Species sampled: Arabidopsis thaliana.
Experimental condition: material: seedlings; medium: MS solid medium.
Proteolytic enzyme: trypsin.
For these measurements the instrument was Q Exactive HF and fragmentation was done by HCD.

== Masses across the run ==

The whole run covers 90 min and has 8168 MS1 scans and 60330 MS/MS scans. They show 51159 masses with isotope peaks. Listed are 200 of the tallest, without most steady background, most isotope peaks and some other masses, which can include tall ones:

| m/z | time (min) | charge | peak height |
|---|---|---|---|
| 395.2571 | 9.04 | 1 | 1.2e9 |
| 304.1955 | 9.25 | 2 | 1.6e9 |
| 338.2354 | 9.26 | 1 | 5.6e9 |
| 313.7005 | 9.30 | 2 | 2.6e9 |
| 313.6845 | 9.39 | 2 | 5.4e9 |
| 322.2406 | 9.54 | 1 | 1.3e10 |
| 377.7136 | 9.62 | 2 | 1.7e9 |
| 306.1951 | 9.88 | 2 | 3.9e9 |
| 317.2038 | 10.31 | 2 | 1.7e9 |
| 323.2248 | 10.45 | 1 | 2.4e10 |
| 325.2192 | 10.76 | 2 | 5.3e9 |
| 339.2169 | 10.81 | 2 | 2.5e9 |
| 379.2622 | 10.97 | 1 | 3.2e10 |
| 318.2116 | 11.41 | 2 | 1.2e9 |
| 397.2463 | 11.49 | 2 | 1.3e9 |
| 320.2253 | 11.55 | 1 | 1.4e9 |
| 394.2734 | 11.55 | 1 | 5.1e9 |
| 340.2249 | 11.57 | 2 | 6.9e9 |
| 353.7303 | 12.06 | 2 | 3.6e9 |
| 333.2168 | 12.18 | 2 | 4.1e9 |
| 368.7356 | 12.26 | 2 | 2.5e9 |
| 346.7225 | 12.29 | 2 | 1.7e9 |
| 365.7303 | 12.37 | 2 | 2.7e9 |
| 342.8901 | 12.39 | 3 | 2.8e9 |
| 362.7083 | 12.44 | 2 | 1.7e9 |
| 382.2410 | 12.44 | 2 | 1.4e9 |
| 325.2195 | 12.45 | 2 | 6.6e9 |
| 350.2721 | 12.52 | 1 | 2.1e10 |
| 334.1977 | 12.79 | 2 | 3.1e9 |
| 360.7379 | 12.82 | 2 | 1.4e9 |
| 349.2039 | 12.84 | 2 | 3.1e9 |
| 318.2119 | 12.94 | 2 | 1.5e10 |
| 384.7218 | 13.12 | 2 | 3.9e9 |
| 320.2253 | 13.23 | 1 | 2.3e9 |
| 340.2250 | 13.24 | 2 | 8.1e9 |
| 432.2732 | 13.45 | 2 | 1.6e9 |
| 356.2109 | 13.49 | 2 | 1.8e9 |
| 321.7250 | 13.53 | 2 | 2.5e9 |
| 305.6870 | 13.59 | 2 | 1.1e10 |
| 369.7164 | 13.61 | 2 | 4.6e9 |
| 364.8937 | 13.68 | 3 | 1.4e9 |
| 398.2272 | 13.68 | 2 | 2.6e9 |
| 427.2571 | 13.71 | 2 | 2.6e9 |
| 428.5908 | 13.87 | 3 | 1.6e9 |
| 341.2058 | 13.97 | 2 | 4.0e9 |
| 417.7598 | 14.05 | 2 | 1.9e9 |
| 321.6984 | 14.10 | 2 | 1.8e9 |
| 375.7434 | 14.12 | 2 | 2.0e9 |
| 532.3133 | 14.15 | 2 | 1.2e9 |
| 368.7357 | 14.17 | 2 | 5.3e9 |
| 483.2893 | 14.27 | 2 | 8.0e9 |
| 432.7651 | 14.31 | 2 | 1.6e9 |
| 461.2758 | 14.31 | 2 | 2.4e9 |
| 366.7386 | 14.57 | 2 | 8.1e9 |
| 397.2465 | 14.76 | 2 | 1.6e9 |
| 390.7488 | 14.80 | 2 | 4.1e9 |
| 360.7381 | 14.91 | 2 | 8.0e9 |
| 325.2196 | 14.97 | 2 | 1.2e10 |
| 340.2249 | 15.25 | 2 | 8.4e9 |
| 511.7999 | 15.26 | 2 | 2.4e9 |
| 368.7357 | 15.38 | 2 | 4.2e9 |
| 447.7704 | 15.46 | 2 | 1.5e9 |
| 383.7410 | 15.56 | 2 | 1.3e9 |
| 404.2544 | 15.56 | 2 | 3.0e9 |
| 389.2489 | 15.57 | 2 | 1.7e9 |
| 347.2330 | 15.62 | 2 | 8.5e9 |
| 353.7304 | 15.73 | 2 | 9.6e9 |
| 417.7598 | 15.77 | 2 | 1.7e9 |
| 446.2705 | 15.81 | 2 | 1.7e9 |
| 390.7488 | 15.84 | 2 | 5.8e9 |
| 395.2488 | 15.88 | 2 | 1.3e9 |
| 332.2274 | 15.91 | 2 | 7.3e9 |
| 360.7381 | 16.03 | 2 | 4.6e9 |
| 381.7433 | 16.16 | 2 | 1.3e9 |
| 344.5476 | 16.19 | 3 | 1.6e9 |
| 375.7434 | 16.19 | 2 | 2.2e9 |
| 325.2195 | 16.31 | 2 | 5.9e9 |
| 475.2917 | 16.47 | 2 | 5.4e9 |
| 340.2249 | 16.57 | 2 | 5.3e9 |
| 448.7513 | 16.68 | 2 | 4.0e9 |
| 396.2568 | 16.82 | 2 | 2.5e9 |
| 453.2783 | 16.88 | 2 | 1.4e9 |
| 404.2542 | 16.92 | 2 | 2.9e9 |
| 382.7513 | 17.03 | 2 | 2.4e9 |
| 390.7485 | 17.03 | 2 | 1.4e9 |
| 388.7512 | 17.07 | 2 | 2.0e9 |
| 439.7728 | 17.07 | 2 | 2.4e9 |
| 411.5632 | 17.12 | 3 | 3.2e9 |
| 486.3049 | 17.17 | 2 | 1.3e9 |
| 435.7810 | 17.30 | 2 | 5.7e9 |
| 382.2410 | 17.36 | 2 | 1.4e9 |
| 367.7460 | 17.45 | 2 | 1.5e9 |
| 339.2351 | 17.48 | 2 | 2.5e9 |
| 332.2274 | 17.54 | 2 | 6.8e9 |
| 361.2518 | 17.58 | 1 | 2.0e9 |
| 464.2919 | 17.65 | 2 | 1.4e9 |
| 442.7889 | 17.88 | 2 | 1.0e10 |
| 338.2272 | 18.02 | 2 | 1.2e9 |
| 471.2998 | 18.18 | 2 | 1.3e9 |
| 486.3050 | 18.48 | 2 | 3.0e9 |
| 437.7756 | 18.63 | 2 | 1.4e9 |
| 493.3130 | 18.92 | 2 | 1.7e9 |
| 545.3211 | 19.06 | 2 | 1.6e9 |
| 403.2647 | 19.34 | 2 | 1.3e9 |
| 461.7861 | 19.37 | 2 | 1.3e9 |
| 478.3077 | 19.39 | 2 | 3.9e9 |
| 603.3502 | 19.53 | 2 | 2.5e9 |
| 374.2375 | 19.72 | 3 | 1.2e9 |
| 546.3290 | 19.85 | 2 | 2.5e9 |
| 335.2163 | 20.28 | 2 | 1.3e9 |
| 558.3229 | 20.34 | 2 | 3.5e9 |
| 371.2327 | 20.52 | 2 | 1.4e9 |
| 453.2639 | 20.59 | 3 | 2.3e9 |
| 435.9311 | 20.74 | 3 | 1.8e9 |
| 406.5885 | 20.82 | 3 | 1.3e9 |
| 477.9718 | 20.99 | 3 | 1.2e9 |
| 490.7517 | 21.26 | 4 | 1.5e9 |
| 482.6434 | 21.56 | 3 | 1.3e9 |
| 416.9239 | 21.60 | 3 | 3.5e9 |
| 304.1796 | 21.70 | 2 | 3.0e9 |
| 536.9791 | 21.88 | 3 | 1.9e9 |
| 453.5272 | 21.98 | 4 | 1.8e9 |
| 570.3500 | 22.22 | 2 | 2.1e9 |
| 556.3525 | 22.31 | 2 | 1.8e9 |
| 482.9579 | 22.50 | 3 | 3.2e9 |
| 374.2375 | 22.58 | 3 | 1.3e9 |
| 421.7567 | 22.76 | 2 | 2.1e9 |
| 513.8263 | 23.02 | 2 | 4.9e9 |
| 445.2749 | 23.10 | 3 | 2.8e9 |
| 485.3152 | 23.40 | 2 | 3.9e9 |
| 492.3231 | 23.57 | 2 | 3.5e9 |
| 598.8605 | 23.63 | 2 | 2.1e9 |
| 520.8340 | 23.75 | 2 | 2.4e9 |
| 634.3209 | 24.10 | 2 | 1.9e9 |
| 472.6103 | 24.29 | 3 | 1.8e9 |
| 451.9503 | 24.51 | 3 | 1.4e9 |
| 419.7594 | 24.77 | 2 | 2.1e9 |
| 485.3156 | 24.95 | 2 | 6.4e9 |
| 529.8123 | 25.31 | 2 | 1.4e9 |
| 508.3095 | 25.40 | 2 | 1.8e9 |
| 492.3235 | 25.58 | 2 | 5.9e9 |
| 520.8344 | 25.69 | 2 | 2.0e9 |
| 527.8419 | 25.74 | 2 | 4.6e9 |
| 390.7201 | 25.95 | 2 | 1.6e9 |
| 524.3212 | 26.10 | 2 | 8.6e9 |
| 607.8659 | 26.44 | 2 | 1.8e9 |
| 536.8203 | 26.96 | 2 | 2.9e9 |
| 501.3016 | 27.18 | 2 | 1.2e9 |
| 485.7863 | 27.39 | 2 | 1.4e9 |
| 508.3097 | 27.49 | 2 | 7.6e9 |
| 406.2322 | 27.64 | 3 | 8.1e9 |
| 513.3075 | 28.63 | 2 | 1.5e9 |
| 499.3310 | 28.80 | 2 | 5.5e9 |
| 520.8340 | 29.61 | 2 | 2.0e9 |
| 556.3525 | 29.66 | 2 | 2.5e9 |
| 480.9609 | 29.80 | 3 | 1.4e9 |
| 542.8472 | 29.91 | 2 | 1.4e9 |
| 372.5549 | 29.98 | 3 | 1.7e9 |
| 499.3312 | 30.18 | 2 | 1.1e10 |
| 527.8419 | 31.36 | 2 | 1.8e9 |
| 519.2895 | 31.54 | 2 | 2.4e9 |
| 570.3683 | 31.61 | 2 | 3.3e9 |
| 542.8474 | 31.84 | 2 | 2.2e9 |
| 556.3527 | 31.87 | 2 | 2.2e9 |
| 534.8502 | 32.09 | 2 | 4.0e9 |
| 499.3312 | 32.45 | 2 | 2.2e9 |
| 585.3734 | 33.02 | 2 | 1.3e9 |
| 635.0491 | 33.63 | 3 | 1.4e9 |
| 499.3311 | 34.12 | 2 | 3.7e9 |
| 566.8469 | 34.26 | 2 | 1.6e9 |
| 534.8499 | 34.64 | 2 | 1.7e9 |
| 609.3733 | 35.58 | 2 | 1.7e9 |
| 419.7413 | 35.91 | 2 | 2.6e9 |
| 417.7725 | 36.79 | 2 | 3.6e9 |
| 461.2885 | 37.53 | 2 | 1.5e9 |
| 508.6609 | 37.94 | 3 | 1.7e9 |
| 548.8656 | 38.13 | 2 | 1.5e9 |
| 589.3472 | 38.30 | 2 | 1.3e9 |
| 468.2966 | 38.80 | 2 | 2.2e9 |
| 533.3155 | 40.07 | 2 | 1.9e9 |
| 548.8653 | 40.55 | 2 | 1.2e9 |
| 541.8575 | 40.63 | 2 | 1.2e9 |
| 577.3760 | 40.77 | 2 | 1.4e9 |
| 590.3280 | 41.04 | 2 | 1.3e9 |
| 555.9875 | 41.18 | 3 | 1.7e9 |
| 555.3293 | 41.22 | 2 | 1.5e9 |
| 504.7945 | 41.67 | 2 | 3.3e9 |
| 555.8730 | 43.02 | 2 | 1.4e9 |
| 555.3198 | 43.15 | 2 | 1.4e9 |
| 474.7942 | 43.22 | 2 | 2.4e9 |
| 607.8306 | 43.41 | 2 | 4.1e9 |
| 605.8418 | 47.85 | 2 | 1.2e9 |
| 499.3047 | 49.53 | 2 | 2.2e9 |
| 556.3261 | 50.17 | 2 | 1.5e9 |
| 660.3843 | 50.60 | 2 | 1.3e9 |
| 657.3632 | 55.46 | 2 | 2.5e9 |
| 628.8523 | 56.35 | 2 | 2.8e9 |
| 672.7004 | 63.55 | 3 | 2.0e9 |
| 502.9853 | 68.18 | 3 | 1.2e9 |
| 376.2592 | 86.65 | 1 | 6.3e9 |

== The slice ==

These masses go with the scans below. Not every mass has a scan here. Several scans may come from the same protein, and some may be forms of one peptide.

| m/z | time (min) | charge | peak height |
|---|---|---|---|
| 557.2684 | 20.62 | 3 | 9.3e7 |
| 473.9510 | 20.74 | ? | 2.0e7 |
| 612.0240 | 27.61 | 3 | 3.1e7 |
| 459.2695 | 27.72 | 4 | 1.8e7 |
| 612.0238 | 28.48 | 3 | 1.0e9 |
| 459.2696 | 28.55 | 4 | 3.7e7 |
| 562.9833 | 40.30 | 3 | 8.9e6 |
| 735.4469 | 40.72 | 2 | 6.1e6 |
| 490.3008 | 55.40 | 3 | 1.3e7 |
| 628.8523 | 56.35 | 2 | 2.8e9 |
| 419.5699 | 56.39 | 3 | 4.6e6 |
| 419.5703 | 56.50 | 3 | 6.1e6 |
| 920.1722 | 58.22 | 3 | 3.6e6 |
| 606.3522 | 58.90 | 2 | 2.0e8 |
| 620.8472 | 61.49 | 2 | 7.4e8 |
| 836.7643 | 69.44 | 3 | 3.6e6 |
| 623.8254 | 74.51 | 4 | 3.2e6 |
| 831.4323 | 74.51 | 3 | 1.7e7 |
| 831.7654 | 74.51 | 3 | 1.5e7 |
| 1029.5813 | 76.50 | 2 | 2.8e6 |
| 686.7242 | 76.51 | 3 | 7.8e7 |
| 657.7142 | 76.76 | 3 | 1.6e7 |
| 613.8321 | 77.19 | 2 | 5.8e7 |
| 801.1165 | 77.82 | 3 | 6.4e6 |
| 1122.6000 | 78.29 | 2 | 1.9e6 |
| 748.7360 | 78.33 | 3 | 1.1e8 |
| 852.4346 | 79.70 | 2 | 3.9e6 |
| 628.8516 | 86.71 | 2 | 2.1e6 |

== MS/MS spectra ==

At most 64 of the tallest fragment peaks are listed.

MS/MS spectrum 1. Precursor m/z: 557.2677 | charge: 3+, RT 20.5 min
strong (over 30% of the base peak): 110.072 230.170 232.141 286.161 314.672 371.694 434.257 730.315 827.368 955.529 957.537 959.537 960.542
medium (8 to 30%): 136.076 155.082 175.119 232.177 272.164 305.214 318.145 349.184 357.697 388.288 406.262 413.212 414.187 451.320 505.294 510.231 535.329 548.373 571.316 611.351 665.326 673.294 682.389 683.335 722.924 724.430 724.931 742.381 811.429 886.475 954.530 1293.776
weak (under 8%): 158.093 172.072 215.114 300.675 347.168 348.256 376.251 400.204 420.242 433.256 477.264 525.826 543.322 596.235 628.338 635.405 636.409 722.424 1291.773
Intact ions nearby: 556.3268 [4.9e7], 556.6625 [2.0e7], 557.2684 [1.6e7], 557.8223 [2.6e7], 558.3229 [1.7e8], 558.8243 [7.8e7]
Sequences that fit:
1) [TMTpro]-EHGNTPGYYDGR 99%
From: Ribulose bisphosphate carboxylase small subunit 2B, chloroplastic (RBCS-2B, P10797) (or a close relative)
Identified fragments: 110.07 is H immonium; 136.08 is Y immonium; 155.08 is internal PG; 158.09 is y1-NH3; 172.07 is internal GN; 175.12 is y1; 215.11 is y2-NH3; 232.14 is y2; 286.16 is b2++; 305.21 is whole tag; 314.67 is b3++; 318.15 is internal PGY; 347.17 is y3; 371.69 is b4++; 406.26 is a1; 413.21 is b5-H2O++; 414.19 is y7++; 434.26 is b1; 510.23 is y4; 543.32 is a2; 571.32 is b2; 596.24 is internal PGYYD; 628.34 is b3; 673.29 is y5; 730.32 is y6; 742.38 is b4; 827.37 is y7

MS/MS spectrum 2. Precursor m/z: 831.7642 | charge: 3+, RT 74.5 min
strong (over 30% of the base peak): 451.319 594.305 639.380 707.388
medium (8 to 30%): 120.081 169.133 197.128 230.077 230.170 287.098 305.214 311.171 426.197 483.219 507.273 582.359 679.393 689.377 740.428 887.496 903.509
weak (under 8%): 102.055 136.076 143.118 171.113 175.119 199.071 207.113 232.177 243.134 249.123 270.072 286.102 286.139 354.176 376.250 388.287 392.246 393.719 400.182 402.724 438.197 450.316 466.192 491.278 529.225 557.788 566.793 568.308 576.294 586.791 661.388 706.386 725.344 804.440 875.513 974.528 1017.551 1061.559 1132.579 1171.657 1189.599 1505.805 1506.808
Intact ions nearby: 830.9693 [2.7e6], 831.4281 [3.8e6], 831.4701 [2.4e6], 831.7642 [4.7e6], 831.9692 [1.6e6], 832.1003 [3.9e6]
Sequences that fit:
1) [TMTpro]-SDSLPVNDGLESSFTGMK[TMTpro] as its M+1 isotope 99%
From: Eukaryotic translation initiation factor 2 subunit beta (EIF2B, Q41969)
Identified fragments: 102.06 is E immonium; 120.08 is F immonium; 143.12 is internal GL-CO; 169.13 is internal PV-CO; 171.11 is internal GL; 197.13 is internal PV; 230.08 is internal ND; 243.13 is internal LE; 249.12 is internal FT; 286.14 is internal DGL; 287.10 is internal NDG; 305.21 is whole tag; 311.17 is internal PVN; 392.25 is b1; 400.18 is internal NDGL; 426.20 is internal PVND; 451.32 is y1; 483.22 is internal PVNDG; 507.27 is b2; 576.29 is b3-H2O; 582.36 is y2; 594.31 is b3; 639.38 is y3; 679.39 is a4; 689.38 is b4-H2O; 707.39 is b4; 740.43 is y4; 804.44 is b5; 875.51 is a6; 887.50 is y5; 903.51 is b6; 974.53 is y6; 1017.55 is b7; 1061.56 is y7; 1132.58 is b8; 1189.60 is b9

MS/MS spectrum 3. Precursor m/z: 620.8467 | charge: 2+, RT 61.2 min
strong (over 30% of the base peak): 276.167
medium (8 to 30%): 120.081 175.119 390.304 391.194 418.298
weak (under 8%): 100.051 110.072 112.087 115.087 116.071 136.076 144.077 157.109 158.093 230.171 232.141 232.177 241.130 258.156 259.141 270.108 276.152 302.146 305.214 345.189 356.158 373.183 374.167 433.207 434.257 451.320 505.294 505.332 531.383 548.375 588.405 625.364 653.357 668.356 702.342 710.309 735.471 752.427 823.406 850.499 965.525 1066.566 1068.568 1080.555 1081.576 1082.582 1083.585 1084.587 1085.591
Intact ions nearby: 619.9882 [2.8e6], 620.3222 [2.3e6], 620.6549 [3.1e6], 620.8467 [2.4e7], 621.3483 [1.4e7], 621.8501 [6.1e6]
Sequences that fit:
1) [TMTpro]-IIGFDN[Deamidated]TR 99%
From: Ribulose bisphosphate carboxylase small subunit 2B, chloroplastic (RBCS-2B, P10797) (or a close relative)
Identified fragments: 112.09 is R-NH3 immonium; 120.08 is F immonium; 157.11 is y1-H2O; 158.09 is y1-NH3; 175.12 is y1; 258.16 is y2-H2O; 259.14 is y2-NH3; 276.17 is y2; 305.21 is whole tag; 373.18 is y3-H2O; 374.17 is y3-NH3; 390.30 is a1; 391.19 is y3; 418.30 is b1; 433.21 is internal IGFD; 531.38 is b2; 588.41 is b3; 710.31 is y6; 735.47 is b4; 850.50 is b5; 965.53 is b6; 1066.57 is b7

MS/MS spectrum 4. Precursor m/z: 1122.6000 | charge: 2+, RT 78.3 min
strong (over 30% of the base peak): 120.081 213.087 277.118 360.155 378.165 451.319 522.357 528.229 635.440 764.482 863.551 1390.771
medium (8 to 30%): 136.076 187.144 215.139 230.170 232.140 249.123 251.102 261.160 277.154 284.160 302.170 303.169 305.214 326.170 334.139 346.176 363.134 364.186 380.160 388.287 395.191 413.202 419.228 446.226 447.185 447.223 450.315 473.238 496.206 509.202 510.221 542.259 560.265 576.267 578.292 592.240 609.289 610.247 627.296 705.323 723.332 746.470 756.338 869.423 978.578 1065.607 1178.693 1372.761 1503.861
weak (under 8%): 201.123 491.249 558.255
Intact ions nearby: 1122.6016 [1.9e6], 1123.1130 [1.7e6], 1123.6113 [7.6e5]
Sequences that fit:
1) FETLSYLPDLSDVELAK[TMTpro] 99%
From: Ribulose bisphosphate carboxylase small subunit 2B, chloroplastic (RBCS-2B, P10797) (or a close relative)
Identified fragments: 120.08 is F immonium; 136.08 is Y immonium; 187.14 is internal TL-CO; 201.12 is internal LS; 213.09 is internal PD; 215.14 is internal TL; 249.12 is a2; 251.10 is internal SY; 277.12 is b2; 277.15 is internal YL; 284.16 is internal TLS-H2O; 302.17 is internal TLS; 305.21 is whole tag; 326.17 is internal LPD; 346.18 is internal LSY-H2O; 360.16 is b3-H2O; 364.19 is internal LSY; 378.17 is b3; 413.20 is internal PDLS; 451.32 is y1; 473.24 is b4-H2O; 491.25 is b4; 522.36 is y2; 528.23 is internal PDLSD; 560.27 is b5-H2O; 627.30 is internal PDLSDV; 635.44 is y3; 723.33 is b6-H2O; 746.47 is y4-H2O; 764.48 is y4; 863.55 is y5; 978.58 is y6; 1065.61 is y7; 1178.69 is y8; 1372.76 is y10-H2O; 1390.77 is y10; 1503.86 is y11

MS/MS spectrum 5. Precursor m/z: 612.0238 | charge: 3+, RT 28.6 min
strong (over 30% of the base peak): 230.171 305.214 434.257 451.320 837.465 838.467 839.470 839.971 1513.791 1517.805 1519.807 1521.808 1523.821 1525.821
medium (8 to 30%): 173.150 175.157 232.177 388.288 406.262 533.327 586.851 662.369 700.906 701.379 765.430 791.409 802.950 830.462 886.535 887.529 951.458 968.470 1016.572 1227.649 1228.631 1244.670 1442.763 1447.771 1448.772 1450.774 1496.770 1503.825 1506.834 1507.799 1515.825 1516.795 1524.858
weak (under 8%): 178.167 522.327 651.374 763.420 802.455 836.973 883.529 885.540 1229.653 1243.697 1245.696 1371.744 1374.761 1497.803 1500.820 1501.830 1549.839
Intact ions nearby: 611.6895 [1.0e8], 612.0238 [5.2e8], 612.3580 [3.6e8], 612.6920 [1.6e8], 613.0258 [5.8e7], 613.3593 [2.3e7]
Sequences that fit:
1) [TMTpro]-EVEEC[Carbamidomethyl]K[TMTpro]K[TMTpro] 99%
From: Ribulose bisphosphate carboxylase small subunit 2B, chloroplastic (RBCS-2B, P10797) (or a close relative)
Identified fragments: 305.21 is whole tag; 406.26 is a1; 434.26 is b1; 451.32 is y1; 522.33 is y3++; 533.33 is b2; 586.85 is y4++; 651.37 is y5++; 662.37 is b3; 700.91 is y6++; 763.42 is a4; 791.41 is b4

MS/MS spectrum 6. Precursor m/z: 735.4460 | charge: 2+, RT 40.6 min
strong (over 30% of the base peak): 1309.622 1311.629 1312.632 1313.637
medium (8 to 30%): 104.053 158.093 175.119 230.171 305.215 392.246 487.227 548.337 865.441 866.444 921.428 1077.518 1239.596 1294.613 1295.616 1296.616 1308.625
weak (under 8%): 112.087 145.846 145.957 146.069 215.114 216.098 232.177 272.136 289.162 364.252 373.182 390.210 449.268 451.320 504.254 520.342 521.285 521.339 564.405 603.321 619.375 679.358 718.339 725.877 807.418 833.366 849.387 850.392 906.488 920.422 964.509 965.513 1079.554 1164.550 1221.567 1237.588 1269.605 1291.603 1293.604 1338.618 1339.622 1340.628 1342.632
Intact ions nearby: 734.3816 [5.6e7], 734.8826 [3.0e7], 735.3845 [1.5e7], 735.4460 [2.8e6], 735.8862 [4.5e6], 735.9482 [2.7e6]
Sequences that fit:
1) [TMTpro]-TDSAQVLK[TMTpro] 70%
2) none of these 30%
From: Ribulose bisphosphate carboxylase small subunit 2B, chloroplastic (RBCS-2B, P10797) (or a close relative), if the peptide is right
Identified fragments: 305.22 is whole tag; 451.32 is y1; 521.29 is b2; 564.41 is y2; 679.36 is b4; 807.42 is b5; 906.49 is b6

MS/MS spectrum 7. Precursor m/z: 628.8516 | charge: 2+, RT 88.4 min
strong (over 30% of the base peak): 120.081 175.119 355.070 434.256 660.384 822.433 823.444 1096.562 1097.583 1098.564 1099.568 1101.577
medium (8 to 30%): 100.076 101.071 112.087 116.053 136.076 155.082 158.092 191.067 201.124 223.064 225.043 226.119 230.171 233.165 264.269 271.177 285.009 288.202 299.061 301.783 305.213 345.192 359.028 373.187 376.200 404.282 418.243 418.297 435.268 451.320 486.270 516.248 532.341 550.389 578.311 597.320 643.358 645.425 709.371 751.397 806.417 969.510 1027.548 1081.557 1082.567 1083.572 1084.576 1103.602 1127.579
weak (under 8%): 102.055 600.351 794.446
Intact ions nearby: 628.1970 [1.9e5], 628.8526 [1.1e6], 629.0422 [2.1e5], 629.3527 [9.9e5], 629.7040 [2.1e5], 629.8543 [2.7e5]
Sequences that fit:
1) [TMTpro]-EYPGAFIR 99%
From: Ribulose bisphosphate carboxylase small subunit 2B, chloroplastic (RBCS-2B, P10797) (or a close relative)
Identified fragments: 102.06 is E immonium; 112.09 is R-NH3 immonium; 120.08 is F immonium; 136.08 is Y immonium; 158.09 is y1-NH3; 175.12 is y1; 226.12 is internal PGA; 271.18 is y2-NH3; 288.20 is y2; 305.21 is whole tag; 373.19 is internal PGAF; 418.24 is y3-NH3; 434.26 is b1; 435.27 is y3; 486.27 is internal PGAFI; 597.32 is b2; 643.36 is y6-NH3; 660.38 is y6; 751.40 is b4; 806.42 is y7-NH3; 822.43 is b5; 823.44 is y7; 969.51 is b6

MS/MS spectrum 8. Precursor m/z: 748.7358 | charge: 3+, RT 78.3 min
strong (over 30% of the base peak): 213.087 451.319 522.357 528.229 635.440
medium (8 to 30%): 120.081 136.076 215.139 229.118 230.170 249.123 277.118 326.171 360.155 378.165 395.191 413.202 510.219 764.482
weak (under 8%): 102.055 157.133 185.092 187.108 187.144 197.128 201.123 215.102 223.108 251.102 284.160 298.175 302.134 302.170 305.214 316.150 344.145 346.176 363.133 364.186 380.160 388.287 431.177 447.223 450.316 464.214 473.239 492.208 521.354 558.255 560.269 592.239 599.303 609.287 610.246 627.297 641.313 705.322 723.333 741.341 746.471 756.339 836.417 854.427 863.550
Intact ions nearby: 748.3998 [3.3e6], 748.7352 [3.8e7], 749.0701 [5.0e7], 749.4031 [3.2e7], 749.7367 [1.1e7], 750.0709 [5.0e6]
The same neutral mass as scan 4, at another charge and at about the same time. The peaks in common include that scan's b2, b3, y1, y2, y3, y4 and y5.
Sequences that fit:
1) FETLSYLPDLSDVELAK[TMTpro] 99%
From: Ribulose bisphosphate carboxylase small subunit 2B, chloroplastic (RBCS-2B, P10797) (or a close relative)
Identified fragments: 102.06 is E immonium; 120.08 is F immonium; 136.08 is Y immonium; 185.09 is internal PD-CO; 187.11 is internal DV-CO; 187.14 is internal TL-CO; 197.13 is internal TL-H2O; 201.12 is internal LS; 213.09 is internal PD; 215.10 is internal DV; 215.14 is internal TL; 223.11 is internal SY-CO; 229.12 is internal DL; 249.12 is a2; 251.10 is internal SY; 277.12 is b2; 284.16 is internal TLS-H2O; 302.13 is internal SDV; 302.17 is internal TLS; 305.21 is whole tag; 316.15 is internal DLS; 326.17 is internal LPD; 344.15 is internal DVE; 346.18 is internal LSY-H2O; 360.16 is b3-H2O; 364.19 is internal LSY; 378.17 is b3; 413.20 is internal PDLS; 431.18 is internal DLSD; 451.32 is y1; 473.24 is b4-H2O; 522.36 is y2; 528.23 is internal PDLSD; 560.27 is b5-H2O; 627.30 is internal PDLSDV; 635.44 is y3; 723.33 is b6-H2O; 741.34 is b6; 746.47 is y4-H2O; 764.48 is y4; 836.42 is b7-H2O; 854.43 is b7; 863.55 is y5

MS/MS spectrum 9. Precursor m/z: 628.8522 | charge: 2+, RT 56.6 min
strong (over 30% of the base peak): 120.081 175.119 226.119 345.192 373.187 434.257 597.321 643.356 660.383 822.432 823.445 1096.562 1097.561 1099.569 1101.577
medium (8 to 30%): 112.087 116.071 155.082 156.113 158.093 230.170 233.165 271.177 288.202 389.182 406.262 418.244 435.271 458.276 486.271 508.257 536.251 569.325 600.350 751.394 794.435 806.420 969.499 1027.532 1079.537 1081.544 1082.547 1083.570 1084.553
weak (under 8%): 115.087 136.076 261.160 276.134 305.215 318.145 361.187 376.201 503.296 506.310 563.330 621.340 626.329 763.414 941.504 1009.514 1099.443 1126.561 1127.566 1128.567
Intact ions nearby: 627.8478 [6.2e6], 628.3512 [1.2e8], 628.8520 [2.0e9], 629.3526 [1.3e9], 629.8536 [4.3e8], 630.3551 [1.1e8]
The same precursor as scan 7, but 32 min earlier. Recurring here: scan 7's b4, b5, b6, y1, y2, y3, y6 and y7.
Sequences that fit:
1) [TMTpro]-EYPGAFIR 99%
From: Ribulose bisphosphate carboxylase small subunit 2B, chloroplastic (RBCS-2B, P10797) (or a close relative)
Identified fragments: 112.09 is R-NH3 immonium; 120.08 is F immonium; 136.08 is Y immonium; 155.08 is internal PG; 158.09 is y1-NH3; 175.12 is y1; 226.12 is internal PGA; 233.17 is internal FI-CO; 261.16 is internal FI; 271.18 is y2-NH3; 276.13 is internal GAF; 288.20 is y2; 305.22 is whole tag; 318.15 is internal YPG; 373.19 is internal PGAF; 389.18 is internal YPGA; 406.26 is a1; 418.24 is y3-NH3; 434.26 is b1; 435.27 is y3; 486.27 is internal PGAFI; 506.31 is y4; 563.33 is y5; 569.33 is a2; 597.32 is b2; 643.36 is y6-NH3; 660.38 is y6; 751.39 is b4; 794.44 is a5; 806.42 is y7-NH3; 822.43 is b5; 823.45 is y7; 941.50 is a6; 969.50 is b6

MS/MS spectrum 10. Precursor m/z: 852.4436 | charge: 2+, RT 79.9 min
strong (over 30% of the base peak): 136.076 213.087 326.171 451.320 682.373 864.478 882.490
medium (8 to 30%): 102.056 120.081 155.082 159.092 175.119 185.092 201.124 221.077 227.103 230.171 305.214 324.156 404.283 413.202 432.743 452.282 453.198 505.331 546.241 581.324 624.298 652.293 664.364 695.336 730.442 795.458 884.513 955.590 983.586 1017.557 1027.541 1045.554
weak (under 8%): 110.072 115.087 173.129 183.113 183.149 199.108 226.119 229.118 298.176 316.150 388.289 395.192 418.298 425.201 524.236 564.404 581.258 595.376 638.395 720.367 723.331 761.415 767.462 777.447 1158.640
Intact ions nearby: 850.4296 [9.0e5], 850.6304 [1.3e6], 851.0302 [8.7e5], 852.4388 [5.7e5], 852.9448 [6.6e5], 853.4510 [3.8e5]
Sequences that fit:
1) [TMTpro]-FETLSYLPDLSD 99%
From: Ribulose bisphosphate carboxylase small subunit 2B, chloroplastic (RBCS-2B, P10797) (or a close relative)
Identified fragments: 102.06 is E immonium; 120.08 is F immonium; 136.08 is Y immonium; 221.08 is y2; 305.21 is whole tag; 316.15 is y3-H2O; 326.17 is internal LPD; 413.20 is internal PDLS; 452.28 is b1; 546.24 is y5; 581.32 is b2; 664.36 is b3-H2O; 682.37 is b3; 767.46 is a4; 777.45 is b4-H2O; 795.46 is b4; 864.48 is b5-H2O; 882.49 is b5; 1017.56 is a6; 1027.54 is b6-H2O; 1045.55 is b6; 1158.64 is b7

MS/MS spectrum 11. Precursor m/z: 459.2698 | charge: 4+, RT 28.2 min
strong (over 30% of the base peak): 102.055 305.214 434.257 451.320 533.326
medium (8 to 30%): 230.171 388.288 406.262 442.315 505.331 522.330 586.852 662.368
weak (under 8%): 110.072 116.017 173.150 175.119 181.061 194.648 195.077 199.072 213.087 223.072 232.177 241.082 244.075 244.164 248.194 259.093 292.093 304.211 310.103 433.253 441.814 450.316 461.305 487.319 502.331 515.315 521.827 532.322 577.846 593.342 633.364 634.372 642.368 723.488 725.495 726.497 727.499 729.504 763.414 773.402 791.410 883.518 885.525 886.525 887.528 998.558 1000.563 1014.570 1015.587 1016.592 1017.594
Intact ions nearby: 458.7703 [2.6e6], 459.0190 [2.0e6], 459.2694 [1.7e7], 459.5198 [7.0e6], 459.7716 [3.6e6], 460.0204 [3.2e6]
Same neutral mass as scan 5, in a different charge state and at about the same time. The peaks in common include that scan's b1, b2, b3, b4, y1, y3++ and y4++.
Sequences that fit:
1) [TMTpro]-EVEEC[Carbamidomethyl]K[TMTpro]K[TMTpro] 99%
From: Ribulose bisphosphate carboxylase small subunit 2B, chloroplastic (RBCS-2B, P10797) (or a close relative)
Identified fragments: 102.06 is E immonium; 241.08 is internal EE-H2O; 259.09 is internal EE; 305.21 is whole tag; 406.26 is a1; 434.26 is b1; 442.32 is y2++; 451.32 is y1; 505.33 is a2; 515.32 is b2-H2O; 522.33 is y3++; 533.33 is b2; 577.85 is y4-H2O++; 586.85 is y4++; 593.34 is internal C[Carbamidomethyl]K[TMTpro]; 634.37 is a3; 642.37 is y5-H2O++; 662.37 is b3; 763.41 is a4; 773.40 is b4-H2O; 791.41 is b4

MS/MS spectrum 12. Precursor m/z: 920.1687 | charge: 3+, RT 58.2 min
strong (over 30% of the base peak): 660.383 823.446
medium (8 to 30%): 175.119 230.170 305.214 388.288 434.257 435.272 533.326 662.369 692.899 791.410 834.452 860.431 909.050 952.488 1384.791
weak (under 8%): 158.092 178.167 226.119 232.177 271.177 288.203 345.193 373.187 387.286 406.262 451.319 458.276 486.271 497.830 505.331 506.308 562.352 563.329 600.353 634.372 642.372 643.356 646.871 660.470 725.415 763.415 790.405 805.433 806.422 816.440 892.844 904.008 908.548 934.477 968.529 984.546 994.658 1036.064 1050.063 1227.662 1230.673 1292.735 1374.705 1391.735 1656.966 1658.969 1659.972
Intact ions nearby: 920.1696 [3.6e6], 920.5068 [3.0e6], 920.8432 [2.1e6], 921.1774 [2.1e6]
Against scan 11, this peptide measures about 924.43 Da heavier. The peaks in common include that scan's b1, b2, b3 and b4. Moved by the same mass, divided by the ion's charge: scan 11's y3++ to 984.55 (y11++ here).
Sequences that fit:
1) [TMTpro]-EVEEC[Trioxidation]K[TMTpro]K[TMTpro]EYPGAFIR 90%
From: Ribulose bisphosphate carboxylase small subunit 2B, chloroplastic (RBCS-2B, P10797) (or a close relative)
Identified fragments: 158.09 is y1-NH3; 175.12 is y1; 226.12 is internal PGA; 271.18 is y2-NH3; 288.20 is y2; 305.21 is whole tag; 373.19 is internal PGAF; 406.26 is a1; 434.26 is b1; 435.27 is y3; 486.27 is internal PGAFI; 505.33 is a2; 506.31 is y4; 533.33 is b2; 562.35 is internal K[TMTpro]E; 563.33 is y5; 634.37 is a3; 643.36 is y6-NH3; 660.38 is y6; 662.37 is b3; 692.90 is y9++; 725.42 is internal K[TMTpro]EY; 763.42 is a4; 791.41 is b4; 806.42 is y7-NH3; 823.45 is y7; 904.01 is b7++; 909.05 is y10++; 934.48 is y8-H2O; 952.49 is y8; 968.53 is b8++; 984.55 is y11++; 994.66 is internal K[TMTpro]K[TMTpro]E; 1050.06 is b9++; 1374.71 is b6; 1384.79 is y9

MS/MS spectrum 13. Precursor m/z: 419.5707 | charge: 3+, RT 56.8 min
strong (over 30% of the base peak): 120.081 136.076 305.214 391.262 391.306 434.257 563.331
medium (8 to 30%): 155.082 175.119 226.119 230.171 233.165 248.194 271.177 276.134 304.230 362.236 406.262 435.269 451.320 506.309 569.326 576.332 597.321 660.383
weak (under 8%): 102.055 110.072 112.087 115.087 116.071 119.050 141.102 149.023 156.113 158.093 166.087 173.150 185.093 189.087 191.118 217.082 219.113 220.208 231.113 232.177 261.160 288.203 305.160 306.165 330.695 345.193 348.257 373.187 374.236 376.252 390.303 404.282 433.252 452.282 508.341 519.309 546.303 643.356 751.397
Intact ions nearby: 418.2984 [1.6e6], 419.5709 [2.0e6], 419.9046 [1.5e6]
The same neutral mass as scan 9, in a different charge state and at about the same time. The peaks in common include that scan's b2, b4, y1, y2, y3, y4, y5 and y6.
Sequences that fit:
1) [TMTpro]-EYPGAFIR 99%
From: Ribulose bisphosphate carboxylase small subunit 2B, chloroplastic (RBCS-2B, P10797) (or a close relative)
Identified fragments: 102.06 is E immonium; 112.09 is R-NH3 immonium; 120.08 is F immonium; 136.08 is Y immonium; 155.08 is internal PG; 158.09 is y1-NH3; 175.12 is y1; 191.12 is internal AF-CO; 219.11 is internal AF; 226.12 is internal PGA; 233.17 is internal FI-CO; 261.16 is internal FI; 271.18 is y2-NH3; 276.13 is internal GAF; 288.20 is y2; 305.21 is whole tag; 330.70 is y6++; 373.19 is internal PGAF; 406.26 is a1; 434.26 is b1; 435.27 is y3; 506.31 is y4; 546.30 is y5-NH3; 563.33 is y5; 569.33 is a2; 597.32 is b2; 643.36 is y6-NH3; 660.38 is y6; 751.40 is b4

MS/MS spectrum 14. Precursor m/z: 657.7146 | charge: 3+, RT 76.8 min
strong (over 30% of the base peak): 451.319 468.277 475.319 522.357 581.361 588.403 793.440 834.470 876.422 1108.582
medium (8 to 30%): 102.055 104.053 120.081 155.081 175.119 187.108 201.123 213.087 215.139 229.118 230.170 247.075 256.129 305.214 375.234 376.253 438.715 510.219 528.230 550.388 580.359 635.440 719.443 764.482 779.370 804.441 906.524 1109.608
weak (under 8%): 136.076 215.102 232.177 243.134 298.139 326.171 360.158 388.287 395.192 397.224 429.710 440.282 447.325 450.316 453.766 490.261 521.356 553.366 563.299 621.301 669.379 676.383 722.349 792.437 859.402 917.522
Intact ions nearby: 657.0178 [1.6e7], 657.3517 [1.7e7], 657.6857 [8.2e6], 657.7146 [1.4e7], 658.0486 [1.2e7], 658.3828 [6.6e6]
Relative to scan 4, the neutral mass is about 273.06 Da lighter. Shared peaks include that scan's y1, y2, y3 and y4.
Sequences that fit:
1) [TMTpro]-YLPDLSDVELAK[TMTpro] 99%
From: Ribulose bisphosphate carboxylase small subunit 2B, chloroplastic (RBCS-2B, P10797) (or a close relative)
Identified fragments: 102.06 is E immonium; 136.08 is Y immonium; 187.11 is internal DV-CO; 201.12 is internal LS; 213.09 is internal PD; 215.10 is internal DV; 215.14 is internal EL-CO; 229.12 is internal DL; 243.13 is internal EL; 305.21 is whole tag; 326.17 is internal LPD; 440.28 is a1; 451.32 is y1; 468.28 is b1; 522.36 is y2; 528.23 is internal PDLSD; 553.37 is a2; 581.36 is b2; 635.44 is y3; 764.48 is y4; 793.44 is b4; 906.52 is b5; 1108.58 is b7

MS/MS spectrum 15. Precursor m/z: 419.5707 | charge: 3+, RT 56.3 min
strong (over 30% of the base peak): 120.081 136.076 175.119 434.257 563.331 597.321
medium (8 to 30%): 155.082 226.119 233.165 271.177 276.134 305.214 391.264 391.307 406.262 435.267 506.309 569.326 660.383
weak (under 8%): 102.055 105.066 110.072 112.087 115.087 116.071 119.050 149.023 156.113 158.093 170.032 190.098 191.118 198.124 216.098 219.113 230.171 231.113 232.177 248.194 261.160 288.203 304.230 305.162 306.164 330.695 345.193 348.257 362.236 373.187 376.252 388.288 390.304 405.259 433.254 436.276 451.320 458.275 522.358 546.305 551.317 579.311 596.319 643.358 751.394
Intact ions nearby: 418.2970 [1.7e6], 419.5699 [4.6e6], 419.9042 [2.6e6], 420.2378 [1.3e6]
Same precursor as scan 13. The peaks in common include scan 13's b2, b4, y1, y2, y4, y5, y6 and y6++.
Sequences that fit:
1) [TMTpro]-EYPGAFIR 99%
From: Ribulose bisphosphate carboxylase small subunit 2B, chloroplastic (RBCS-2B, P10797) (or a close relative)
Identified fragments: 102.06 is E immonium; 112.09 is R-NH3 immonium; 120.08 is F immonium; 136.08 is Y immonium; 155.08 is internal PG; 158.09 is y1-NH3; 175.12 is y1; 191.12 is internal AF-CO; 219.11 is internal AF; 226.12 is internal PGA; 233.17 is internal FI-CO; 261.16 is internal FI; 271.18 is y2-NH3; 276.13 is internal GAF; 288.20 is y2; 305.21 is whole tag; 330.70 is y6++; 373.19 is internal PGAF; 406.26 is a1; 434.26 is b1; 506.31 is y4; 546.31 is y5-NH3; 563.33 is y5; 569.33 is a2; 579.31 is b2-H2O; 597.32 is b2; 643.36 is y6-NH3; 660.38 is y6; 751.39 is b4

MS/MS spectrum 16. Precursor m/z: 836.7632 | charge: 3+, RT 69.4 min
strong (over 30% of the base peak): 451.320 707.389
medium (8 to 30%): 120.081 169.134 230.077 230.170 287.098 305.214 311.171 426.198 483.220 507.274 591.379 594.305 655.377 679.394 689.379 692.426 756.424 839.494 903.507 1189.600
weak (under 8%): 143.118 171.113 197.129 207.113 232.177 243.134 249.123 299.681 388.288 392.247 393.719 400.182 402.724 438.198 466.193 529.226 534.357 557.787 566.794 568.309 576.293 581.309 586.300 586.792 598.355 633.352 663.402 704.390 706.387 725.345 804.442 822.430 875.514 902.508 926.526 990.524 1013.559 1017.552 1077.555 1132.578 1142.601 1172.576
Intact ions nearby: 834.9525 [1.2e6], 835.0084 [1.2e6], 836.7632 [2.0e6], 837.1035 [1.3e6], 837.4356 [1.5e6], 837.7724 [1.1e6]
Sequences that fit:
1) [TMTpro]-SDSLPVNDGLESSFTGM[Oxidation]K[TMTpro] 99%
From: Eukaryotic translation initiation factor 2 subunit beta (EIF2B, Q41969)
Identified fragments: 120.08 is F immonium; 143.12 is internal GL-CO; 169.13 is internal PV-CO; 171.11 is internal GL; 197.13 is internal PV; 230.08 is internal ND; 243.13 is internal LE; 249.12 is internal FT; 287.10 is internal NDG; 299.68 is y2++; 305.21 is whole tag; 311.17 is internal PVN; 392.25 is b1; 400.18 is internal NDGL; 426.20 is internal PVND; 451.32 is y1; 483.22 is internal PVNDG; 507.27 is b2; 534.36 is y2-CH4SO; 576.29 is b3-H2O; 591.38 is y3-CH4SO; 594.31 is b3; 598.36 is y2; 655.38 is y3; 679.39 is a4; 689.38 is b4-H2O; 692.43 is y4-CH4SO; 707.39 is b4; 756.42 is y4; 804.44 is b5; 839.49 is y5-CH4SO; 875.51 is a6; 903.51 is b6; 926.53 is y6-CH4SO; 990.52 is y6; 1013.56 is y7-CH4SO; 1017.55 is b7; 1077.56 is y7; 1132.58 is b8; 1142.60 is y8-CH4SO; 1172.58 is b9-NH3; 1189.60 is b9

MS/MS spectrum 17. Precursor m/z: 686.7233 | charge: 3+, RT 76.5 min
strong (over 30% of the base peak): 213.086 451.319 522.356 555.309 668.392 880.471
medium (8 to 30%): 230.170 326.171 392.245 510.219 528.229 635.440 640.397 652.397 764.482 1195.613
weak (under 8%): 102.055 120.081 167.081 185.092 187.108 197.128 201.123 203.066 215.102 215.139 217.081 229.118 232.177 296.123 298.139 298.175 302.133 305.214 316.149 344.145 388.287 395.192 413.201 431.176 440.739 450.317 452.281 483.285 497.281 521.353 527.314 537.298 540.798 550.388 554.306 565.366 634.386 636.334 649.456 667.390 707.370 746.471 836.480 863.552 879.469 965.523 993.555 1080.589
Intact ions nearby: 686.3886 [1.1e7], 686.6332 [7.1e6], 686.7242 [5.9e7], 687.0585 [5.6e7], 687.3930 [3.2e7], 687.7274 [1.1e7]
Relative to scan 14, this peptide measures about 87.03 Da heavier. The peaks in common include scan 14's y1, y2, y3 and y4. Shifted by that mass: that scan's b1 to 555.31 (b2 here), b2 to 668.39 (b3 here), b4 to 880.47 (b5 here), b5 to 993.56 (b6 here), b7 to 1195.61 (b8 here).
Sequences that fit:
1) [TMTpro]-SYLPDLSDVELAK[TMTpro] 99%
From: Ribulose bisphosphate carboxylase small subunit 2B, chloroplastic (RBCS-2B, P10797) (or a close relative)
Identified fragments: 102.06 is E immonium; 185.09 is internal PD-CO; 187.11 is internal DV-CO; 201.12 is internal LS; 203.07 is internal SD; 213.09 is internal PD; 215.10 is internal DV; 229.12 is internal DL; 298.14 is internal DLS-H2O; 302.13 is internal SDV; 305.21 is whole tag; 316.15 is internal DLS; 326.17 is internal LPD; 344.15 is internal DVE; 392.25 is b1; 413.20 is internal PDLS; 431.18 is internal DLSD; 451.32 is y1; 522.36 is y2; 527.31 is a2; 528.23 is internal PDLSD; 537.30 is b2-H2O; 555.31 is b2; 635.44 is y3; 640.40 is a3; 668.39 is b3; 746.47 is y4-H2O; 764.48 is y4; 863.55 is y5; 880.47 is b5; 993.56 is b6; 1080.59 is b7; 1195.61 is b8

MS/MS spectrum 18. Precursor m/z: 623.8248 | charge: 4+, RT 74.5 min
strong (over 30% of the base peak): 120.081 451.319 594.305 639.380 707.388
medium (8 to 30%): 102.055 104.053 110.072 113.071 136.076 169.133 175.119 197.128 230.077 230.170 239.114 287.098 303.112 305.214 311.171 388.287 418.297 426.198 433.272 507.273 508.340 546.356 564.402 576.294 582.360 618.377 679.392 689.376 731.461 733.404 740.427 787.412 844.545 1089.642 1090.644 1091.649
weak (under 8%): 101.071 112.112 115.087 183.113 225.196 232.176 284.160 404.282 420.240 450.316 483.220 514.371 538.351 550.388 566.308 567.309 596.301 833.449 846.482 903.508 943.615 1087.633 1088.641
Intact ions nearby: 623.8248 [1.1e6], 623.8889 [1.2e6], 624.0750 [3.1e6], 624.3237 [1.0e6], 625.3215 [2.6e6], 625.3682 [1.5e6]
Against scan 16, the neutral mass is about 16.00 Da lighter. Recurring here: that scan's b2, b3, b4, b6 and y1. Moved by the same mass: scan 16's y2 to 582.36, y3 to 639.38, y4 to 740.43.
Sequences that fit:
1) [TMTpro]-SDSLPVNDGLESSFTGMK[TMTpro] 90%
From: Eukaryotic translation initiation factor 2 subunit beta (EIF2B, Q41969)
Identified fragments: 102.06 is E immonium; 104.05 is M immonium; 120.08 is F immonium; 169.13 is internal PV-CO; 197.13 is internal PV; 230.08 is internal ND; 287.10 is internal NDG; 305.21 is whole tag; 311.17 is internal PVN; 426.20 is internal PVND; 451.32 is y1; 483.22 is internal PVNDG; 507.27 is b2; 566.31 is a3; 576.29 is b3-H2O; 582.36 is y2; 594.31 is b3; 596.30 is internal PVNDGL; 639.38 is y3; 679.39 is a4; 689.38 is b4-H2O; 707.39 is b4; 740.43 is y4; 903.51 is b6

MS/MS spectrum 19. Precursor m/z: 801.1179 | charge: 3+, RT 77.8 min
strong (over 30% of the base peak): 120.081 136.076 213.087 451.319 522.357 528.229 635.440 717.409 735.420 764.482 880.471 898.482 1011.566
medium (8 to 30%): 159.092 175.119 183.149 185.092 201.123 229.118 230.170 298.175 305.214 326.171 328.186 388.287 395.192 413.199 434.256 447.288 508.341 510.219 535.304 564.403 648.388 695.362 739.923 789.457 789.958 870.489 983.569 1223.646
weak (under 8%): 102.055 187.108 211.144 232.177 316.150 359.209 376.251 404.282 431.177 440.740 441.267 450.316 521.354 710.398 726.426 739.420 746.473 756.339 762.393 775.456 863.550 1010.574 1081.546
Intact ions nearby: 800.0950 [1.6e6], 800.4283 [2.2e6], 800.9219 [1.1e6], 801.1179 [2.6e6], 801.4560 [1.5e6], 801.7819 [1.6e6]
Relative to scan 8, this peptide measures about 157.15 Da heavier. Recurring here: that scan's y1, y2, y3, y4 and y5. Moved by the same mass: scan 8's b2 to 434.26 (b1 here), b3 to 535.30 (b2 here), b6 to 898.48 (b5 here), b7 to 1011.57 (b6 here).
Sequences that fit:
1) [TMTpro]-ETLSYLPDLSDVELAK[TMTpro] 99%
From: Ribulose bisphosphate carboxylase small subunit 2B, chloroplastic (RBCS-2B, P10797) (or a close relative)
Identified fragments: 102.06 is E immonium; 136.08 is Y immonium; 183.15 is internal LP-CO; 185.09 is internal PD-CO; 201.12 is internal LS; 211.14 is internal LP; 213.09 is internal PD; 229.12 is internal DL; 305.21 is whole tag; 316.15 is internal DLS; 326.17 is internal LPD; 431.18 is internal DLSD; 434.26 is b1; 451.32 is y1; 522.36 is y2; 528.23 is internal PDLSD; 535.30 is b2; 635.44 is y3; 648.39 is b3; 717.41 is b4-H2O; 735.42 is b4; 746.47 is y4-H2O; 764.48 is y4; 863.55 is y5; 870.49 is a5; 880.47 is b5-H2O; 898.48 is b5; 983.57 is a6; 1011.57 is b6; 1223.65 is b8

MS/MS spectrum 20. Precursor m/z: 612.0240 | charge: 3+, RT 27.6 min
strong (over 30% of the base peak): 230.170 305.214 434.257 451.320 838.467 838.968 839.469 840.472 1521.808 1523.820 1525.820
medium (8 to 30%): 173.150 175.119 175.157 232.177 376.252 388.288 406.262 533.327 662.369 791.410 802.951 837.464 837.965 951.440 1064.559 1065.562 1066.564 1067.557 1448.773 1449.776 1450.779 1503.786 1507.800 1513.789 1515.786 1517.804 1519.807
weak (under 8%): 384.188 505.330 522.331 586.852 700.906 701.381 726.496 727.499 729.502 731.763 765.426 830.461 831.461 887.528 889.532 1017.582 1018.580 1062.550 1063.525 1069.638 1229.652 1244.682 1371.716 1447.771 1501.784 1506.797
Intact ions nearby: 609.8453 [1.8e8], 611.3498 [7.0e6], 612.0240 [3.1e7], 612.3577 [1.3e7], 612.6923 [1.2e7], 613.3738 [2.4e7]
The same neutral mass as scan 11, at another charge. The peaks in common include that scan's b1, b2, b3, b4, y1, y3++ and y4++.
Sequences that fit:
1) [TMTpro]-EVEEC[Carbamidomethyl]K[TMTpro]K[TMTpro] 99%
From: Ribulose bisphosphate carboxylase small subunit 2B, chloroplastic (RBCS-2B, P10797) (or a close relative)
Identified fragments: 305.21 is whole tag; 406.26 is a1; 434.26 is b1; 451.32 is y1; 505.33 is a2; 522.33 is y3++; 533.33 is b2; 586.85 is y4++; 662.37 is b3; 700.91 is y6++; 791.41 is b4; 951.44 is b5

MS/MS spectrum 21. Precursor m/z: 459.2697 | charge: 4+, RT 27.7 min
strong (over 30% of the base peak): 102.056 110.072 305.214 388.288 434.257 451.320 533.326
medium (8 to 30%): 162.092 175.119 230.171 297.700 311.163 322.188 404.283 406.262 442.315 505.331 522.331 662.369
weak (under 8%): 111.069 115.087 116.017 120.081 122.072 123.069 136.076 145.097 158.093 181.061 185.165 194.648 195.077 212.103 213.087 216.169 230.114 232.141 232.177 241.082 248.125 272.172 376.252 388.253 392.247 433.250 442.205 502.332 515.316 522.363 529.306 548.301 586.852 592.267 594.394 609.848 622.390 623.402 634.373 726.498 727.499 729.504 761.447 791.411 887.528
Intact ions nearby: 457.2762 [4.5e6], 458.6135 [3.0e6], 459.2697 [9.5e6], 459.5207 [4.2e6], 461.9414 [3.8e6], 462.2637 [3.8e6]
The same neutral mass as scan 5, in a different charge state. Recurring here: scan 5's b1, b2, b3, b4, y1, y3++ and y4++.
Sequences that fit:
1) [TMTpro]-EVEEC[Carbamidomethyl]K[TMTpro]K[TMTpro] 99%
From: Ribulose bisphosphate carboxylase small subunit 2B, chloroplastic (RBCS-2B, P10797) (or a close relative)
Identified fragments: 102.06 is E immonium; 305.21 is whole tag; 406.26 is a1; 434.26 is b1; 442.32 is y2++; 451.32 is y1; 505.33 is a2; 515.32 is b2-H2O; 522.33 is y3++; 533.33 is b2; 586.85 is y4++; 634.37 is a3; 662.37 is b3; 791.41 is b4

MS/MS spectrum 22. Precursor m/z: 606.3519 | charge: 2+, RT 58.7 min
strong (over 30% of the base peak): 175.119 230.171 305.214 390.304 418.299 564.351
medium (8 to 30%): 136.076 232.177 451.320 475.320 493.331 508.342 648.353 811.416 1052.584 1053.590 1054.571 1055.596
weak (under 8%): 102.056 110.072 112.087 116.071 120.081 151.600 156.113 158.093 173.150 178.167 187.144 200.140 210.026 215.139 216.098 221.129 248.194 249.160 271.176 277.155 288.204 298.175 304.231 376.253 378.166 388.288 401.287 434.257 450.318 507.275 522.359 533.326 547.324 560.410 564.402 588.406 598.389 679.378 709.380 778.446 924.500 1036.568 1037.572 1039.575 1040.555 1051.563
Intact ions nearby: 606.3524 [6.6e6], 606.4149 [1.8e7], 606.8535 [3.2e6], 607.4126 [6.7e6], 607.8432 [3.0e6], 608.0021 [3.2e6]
Sequences that fit:
1) [TMTpro]-EVDYLLR 50%
2) [TMTpro]-EVDYLIR 50%
Mass alone cannot separate the I and L versions.
From: Ribulose bisphosphate carboxylase small subunit 2B, chloroplastic (RBCS-2B, P10797) (or a close relative)
Identified fragments (top candidate): 102.06 is E immonium; 112.09 is R-NH3 immonium; 136.08 is Y immonium; 158.09 is y1-NH3; 175.12 is y1; 271.18 is y2-NH3; 288.20 is y2; 305.21 is whole tag; 378.17 is internal VDY; 401.29 is y3; 434.26 is b1; 533.33 is b2; 547.32 is y4-NH3; 564.35 is y4; 648.35 is b3; 679.38 is y5; 778.45 is y6; 811.42 is b4; 924.50 is b5

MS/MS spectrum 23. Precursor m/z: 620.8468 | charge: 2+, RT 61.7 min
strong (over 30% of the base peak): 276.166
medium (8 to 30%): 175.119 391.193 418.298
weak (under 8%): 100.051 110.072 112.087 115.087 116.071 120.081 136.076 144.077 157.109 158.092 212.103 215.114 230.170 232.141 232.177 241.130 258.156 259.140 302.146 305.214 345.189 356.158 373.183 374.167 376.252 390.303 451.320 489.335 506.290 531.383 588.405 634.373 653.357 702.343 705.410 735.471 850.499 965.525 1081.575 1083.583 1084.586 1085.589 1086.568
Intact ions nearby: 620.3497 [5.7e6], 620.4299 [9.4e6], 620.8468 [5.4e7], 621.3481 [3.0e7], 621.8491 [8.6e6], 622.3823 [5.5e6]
The same precursor as scan 3. The peaks in common include that scan's b2, b3, b4, b5, b6, y1, y2 and y3.
Sequences that fit:
1) [TMTpro]-IIGFDN[Deamidated]TR 99%
From: Ribulose bisphosphate carboxylase small subunit 2B, chloroplastic (RBCS-2B, P10797) (or a close relative)
Identified fragments: 112.09 is R-NH3 immonium; 120.08 is F immonium; 157.11 is y1-H2O; 158.09 is y1-NH3; 175.12 is y1; 258.16 is y2-H2O; 259.14 is y2-NH3; 276.17 is y2; 305.21 is whole tag; 373.18 is y3-H2O; 374.17 is y3-NH3; 390.30 is a1; 391.19 is y3; 418.30 is b1; 531.38 is b2; 588.41 is b3; 735.47 is b4; 850.50 is b5; 965.53 is b6

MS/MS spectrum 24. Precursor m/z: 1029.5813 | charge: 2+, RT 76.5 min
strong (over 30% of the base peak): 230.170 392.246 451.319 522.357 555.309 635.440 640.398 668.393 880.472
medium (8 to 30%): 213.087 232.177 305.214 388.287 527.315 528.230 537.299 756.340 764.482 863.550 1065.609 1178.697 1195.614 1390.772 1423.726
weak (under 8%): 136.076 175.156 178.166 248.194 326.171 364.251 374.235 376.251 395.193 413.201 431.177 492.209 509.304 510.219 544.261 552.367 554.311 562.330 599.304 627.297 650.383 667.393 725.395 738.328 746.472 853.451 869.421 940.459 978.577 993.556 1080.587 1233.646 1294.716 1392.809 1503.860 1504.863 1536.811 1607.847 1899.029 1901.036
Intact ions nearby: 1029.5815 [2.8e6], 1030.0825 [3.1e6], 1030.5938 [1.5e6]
The same neutral mass as scan 17, at another charge and at about the same time. Recurring here: scan 17's b6, b7, b8, y1, y2, y3, y4 and y5.
Sequences that fit:
1) [TMTpro]-SYLPDLSDVELAK[TMTpro] 99%
From: Ribulose bisphosphate carboxylase small subunit 2B, chloroplastic (RBCS-2B, P10797) (or a close relative)
Identified fragments: 136.08 is Y immonium; 213.09 is internal PD; 305.21 is whole tag; 326.17 is internal LPD; 364.25 is a1; 392.25 is b1; 413.20 is internal PDLS; 431.18 is internal DLSD; 451.32 is y1; 522.36 is y2; 527.32 is a2; 528.23 is internal PDLSD; 537.30 is b2-H2O; 555.31 is b2; 627.30 is internal PDLSDV; 635.44 is y3; 640.40 is a3; 650.38 is b3-H2O; 668.39 is b3; 746.47 is y4-H2O; 764.48 is y4; 863.55 is y5; 880.47 is b5; 978.58 is y6; 993.56 is b6; 1065.61 is y7; 1080.59 is b7; 1178.70 is y8; 1195.61 is b8; 1390.77 is y10; 1423.73 is b10; 1503.86 is y11; 1504.86 is y11 isotope; 1536.81 is b11; 1607.85 is b12

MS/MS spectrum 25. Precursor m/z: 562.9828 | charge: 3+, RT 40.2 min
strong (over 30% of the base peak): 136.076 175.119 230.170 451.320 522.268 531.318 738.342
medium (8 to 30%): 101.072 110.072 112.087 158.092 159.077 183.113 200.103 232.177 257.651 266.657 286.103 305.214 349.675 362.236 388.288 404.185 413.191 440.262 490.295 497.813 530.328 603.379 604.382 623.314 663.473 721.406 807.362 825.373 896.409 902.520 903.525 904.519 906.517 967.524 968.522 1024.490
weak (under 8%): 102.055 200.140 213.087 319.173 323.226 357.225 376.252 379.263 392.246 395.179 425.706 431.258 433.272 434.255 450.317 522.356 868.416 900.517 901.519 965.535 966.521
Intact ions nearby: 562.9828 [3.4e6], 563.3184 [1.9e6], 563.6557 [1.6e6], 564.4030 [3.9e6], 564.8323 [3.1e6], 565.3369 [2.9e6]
Sequences that fit:
1) [TMTpro]-GC[Carbamidomethyl]TDSAQVLK[TMTpro] 99%
From: Ribulose bisphosphate carboxylase small subunit 2B, chloroplastic (RBCS-2B, P10797) (or a close relative)
Identified fragments: 101.07 is Q immonium; 305.21 is whole tag; 362.24 is b1; 451.32 is y1; 522.27 is b2; 623.31 is b3; 663.47 is y3; 738.34 is b4; 807.36 is b5-H2O; 825.37 is b5; 868.42 is a6; 896.41 is b6

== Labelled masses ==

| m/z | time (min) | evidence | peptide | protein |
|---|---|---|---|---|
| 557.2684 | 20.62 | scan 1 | [TMTpro]-EHGNTPGYYDGR | RBCS-2B (or a close relative) |
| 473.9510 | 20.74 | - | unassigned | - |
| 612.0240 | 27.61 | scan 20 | [TMTpro]-EVEEC[Carbamidomethyl]K[TMTpro]K[TMTpro] | RBCS-2B (or a close relative) |
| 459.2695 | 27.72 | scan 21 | [TMTpro]-EVEEC[Carbamidomethyl]K[TMTpro]K[TMTpro] | RBCS-2B (or a close relative) |
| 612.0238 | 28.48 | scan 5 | [TMTpro]-EVEEC[Carbamidomethyl]K[TMTpro]K[TMTpro] | RBCS-2B (or a close relative) |
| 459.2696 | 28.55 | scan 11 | [TMTpro]-EVEEC[Carbamidomethyl]K[TMTpro]K[TMTpro] | RBCS-2B (or a close relative) |
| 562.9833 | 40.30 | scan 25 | [TMTpro]-GC[Carbamidomethyl]TDSAQVLK[TMTpro] | RBCS-2B (or a close relative) |
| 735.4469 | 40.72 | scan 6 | [TMTpro]-TDSAQVLK[TMTpro] (uncertain) | RBCS-2B (or a close relative), if the peptide is right |
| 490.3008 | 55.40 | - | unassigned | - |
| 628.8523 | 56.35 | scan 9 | [TMTpro]-EYPGAFIR | RBCS-2B (or a close relative) |
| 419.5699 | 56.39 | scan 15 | [TMTpro]-EYPGAFIR | RBCS-2B (or a close relative) |
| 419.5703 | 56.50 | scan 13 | [TMTpro]-EYPGAFIR | RBCS-2B (or a close relative) |
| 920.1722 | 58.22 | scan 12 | [TMTpro]-EVEEC[Trioxidation]K[TMTpro]K[TMTpro]EYPGAFIR | RBCS-2B (or a close relative) |
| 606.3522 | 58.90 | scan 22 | [TMTpro]-EVDYLLR (I or L uncertain) | RBCS-2B (or a close relative) |
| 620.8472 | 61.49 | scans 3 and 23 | [TMTpro]-IIGFDN[Deamidated]TR | RBCS-2B (or a close relative) |
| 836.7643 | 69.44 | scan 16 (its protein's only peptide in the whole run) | [TMTpro]-SDSLPVNDGLESSFTGM[Oxidation]K[TMTpro] | EIF2B (rests on one peptide) |
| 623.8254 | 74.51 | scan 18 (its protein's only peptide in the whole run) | [TMTpro]-SDSLPVNDGLESSFTGMK[TMTpro] | EIF2B (rests on one peptide) |
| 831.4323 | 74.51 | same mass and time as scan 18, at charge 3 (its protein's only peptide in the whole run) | [TMTpro]-SDSLPVNDGLESSFTGMK[TMTpro] | EIF2B (rests on one peptide) |
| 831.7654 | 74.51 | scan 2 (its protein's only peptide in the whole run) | [TMTpro]-SDSLPVNDGLESSFTGMK[TMTpro] as its M+1 isotope | EIF2B (rests on one peptide) |
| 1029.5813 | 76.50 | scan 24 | [TMTpro]-SYLPDLSDVELAK[TMTpro] | RBCS-2B (or a close relative) |
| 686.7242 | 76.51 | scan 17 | [TMTpro]-SYLPDLSDVELAK[TMTpro] | RBCS-2B (or a close relative) |
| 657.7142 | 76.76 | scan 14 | [TMTpro]-YLPDLSDVELAK[TMTpro] | RBCS-2B (or a close relative) |
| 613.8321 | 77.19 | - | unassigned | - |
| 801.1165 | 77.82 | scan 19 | [TMTpro]-ETLSYLPDLSDVELAK[TMTpro] | RBCS-2B (or a close relative) |
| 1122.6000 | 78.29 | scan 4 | FETLSYLPDLSDVELAK[TMTpro] | RBCS-2B (or a close relative) |
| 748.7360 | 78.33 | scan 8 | FETLSYLPDLSDVELAK[TMTpro] | RBCS-2B (or a close relative) |
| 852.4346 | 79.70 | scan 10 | [TMTpro]-FETLSYLPDLSD | RBCS-2B (or a close relative) |
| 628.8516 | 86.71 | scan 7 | [TMTpro]-EYPGAFIR | RBCS-2B (or a close relative) |

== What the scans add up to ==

- Scans 1, 3, 4, 5, 7, 8, 9, 10, 11, 12, 13, 14, 15, 17, 19, 20, 21, 22, 23, 24 and 25: 12 peptides of Ribulose bisphosphate carboxylase small subunit 2B, chloroplastic (RBCS-2B, P10797). These scans cover residues 67-90, 109-120 and 131-163 of its 181 residues. Each could also come from a close relative. Scan 6 may belong here too.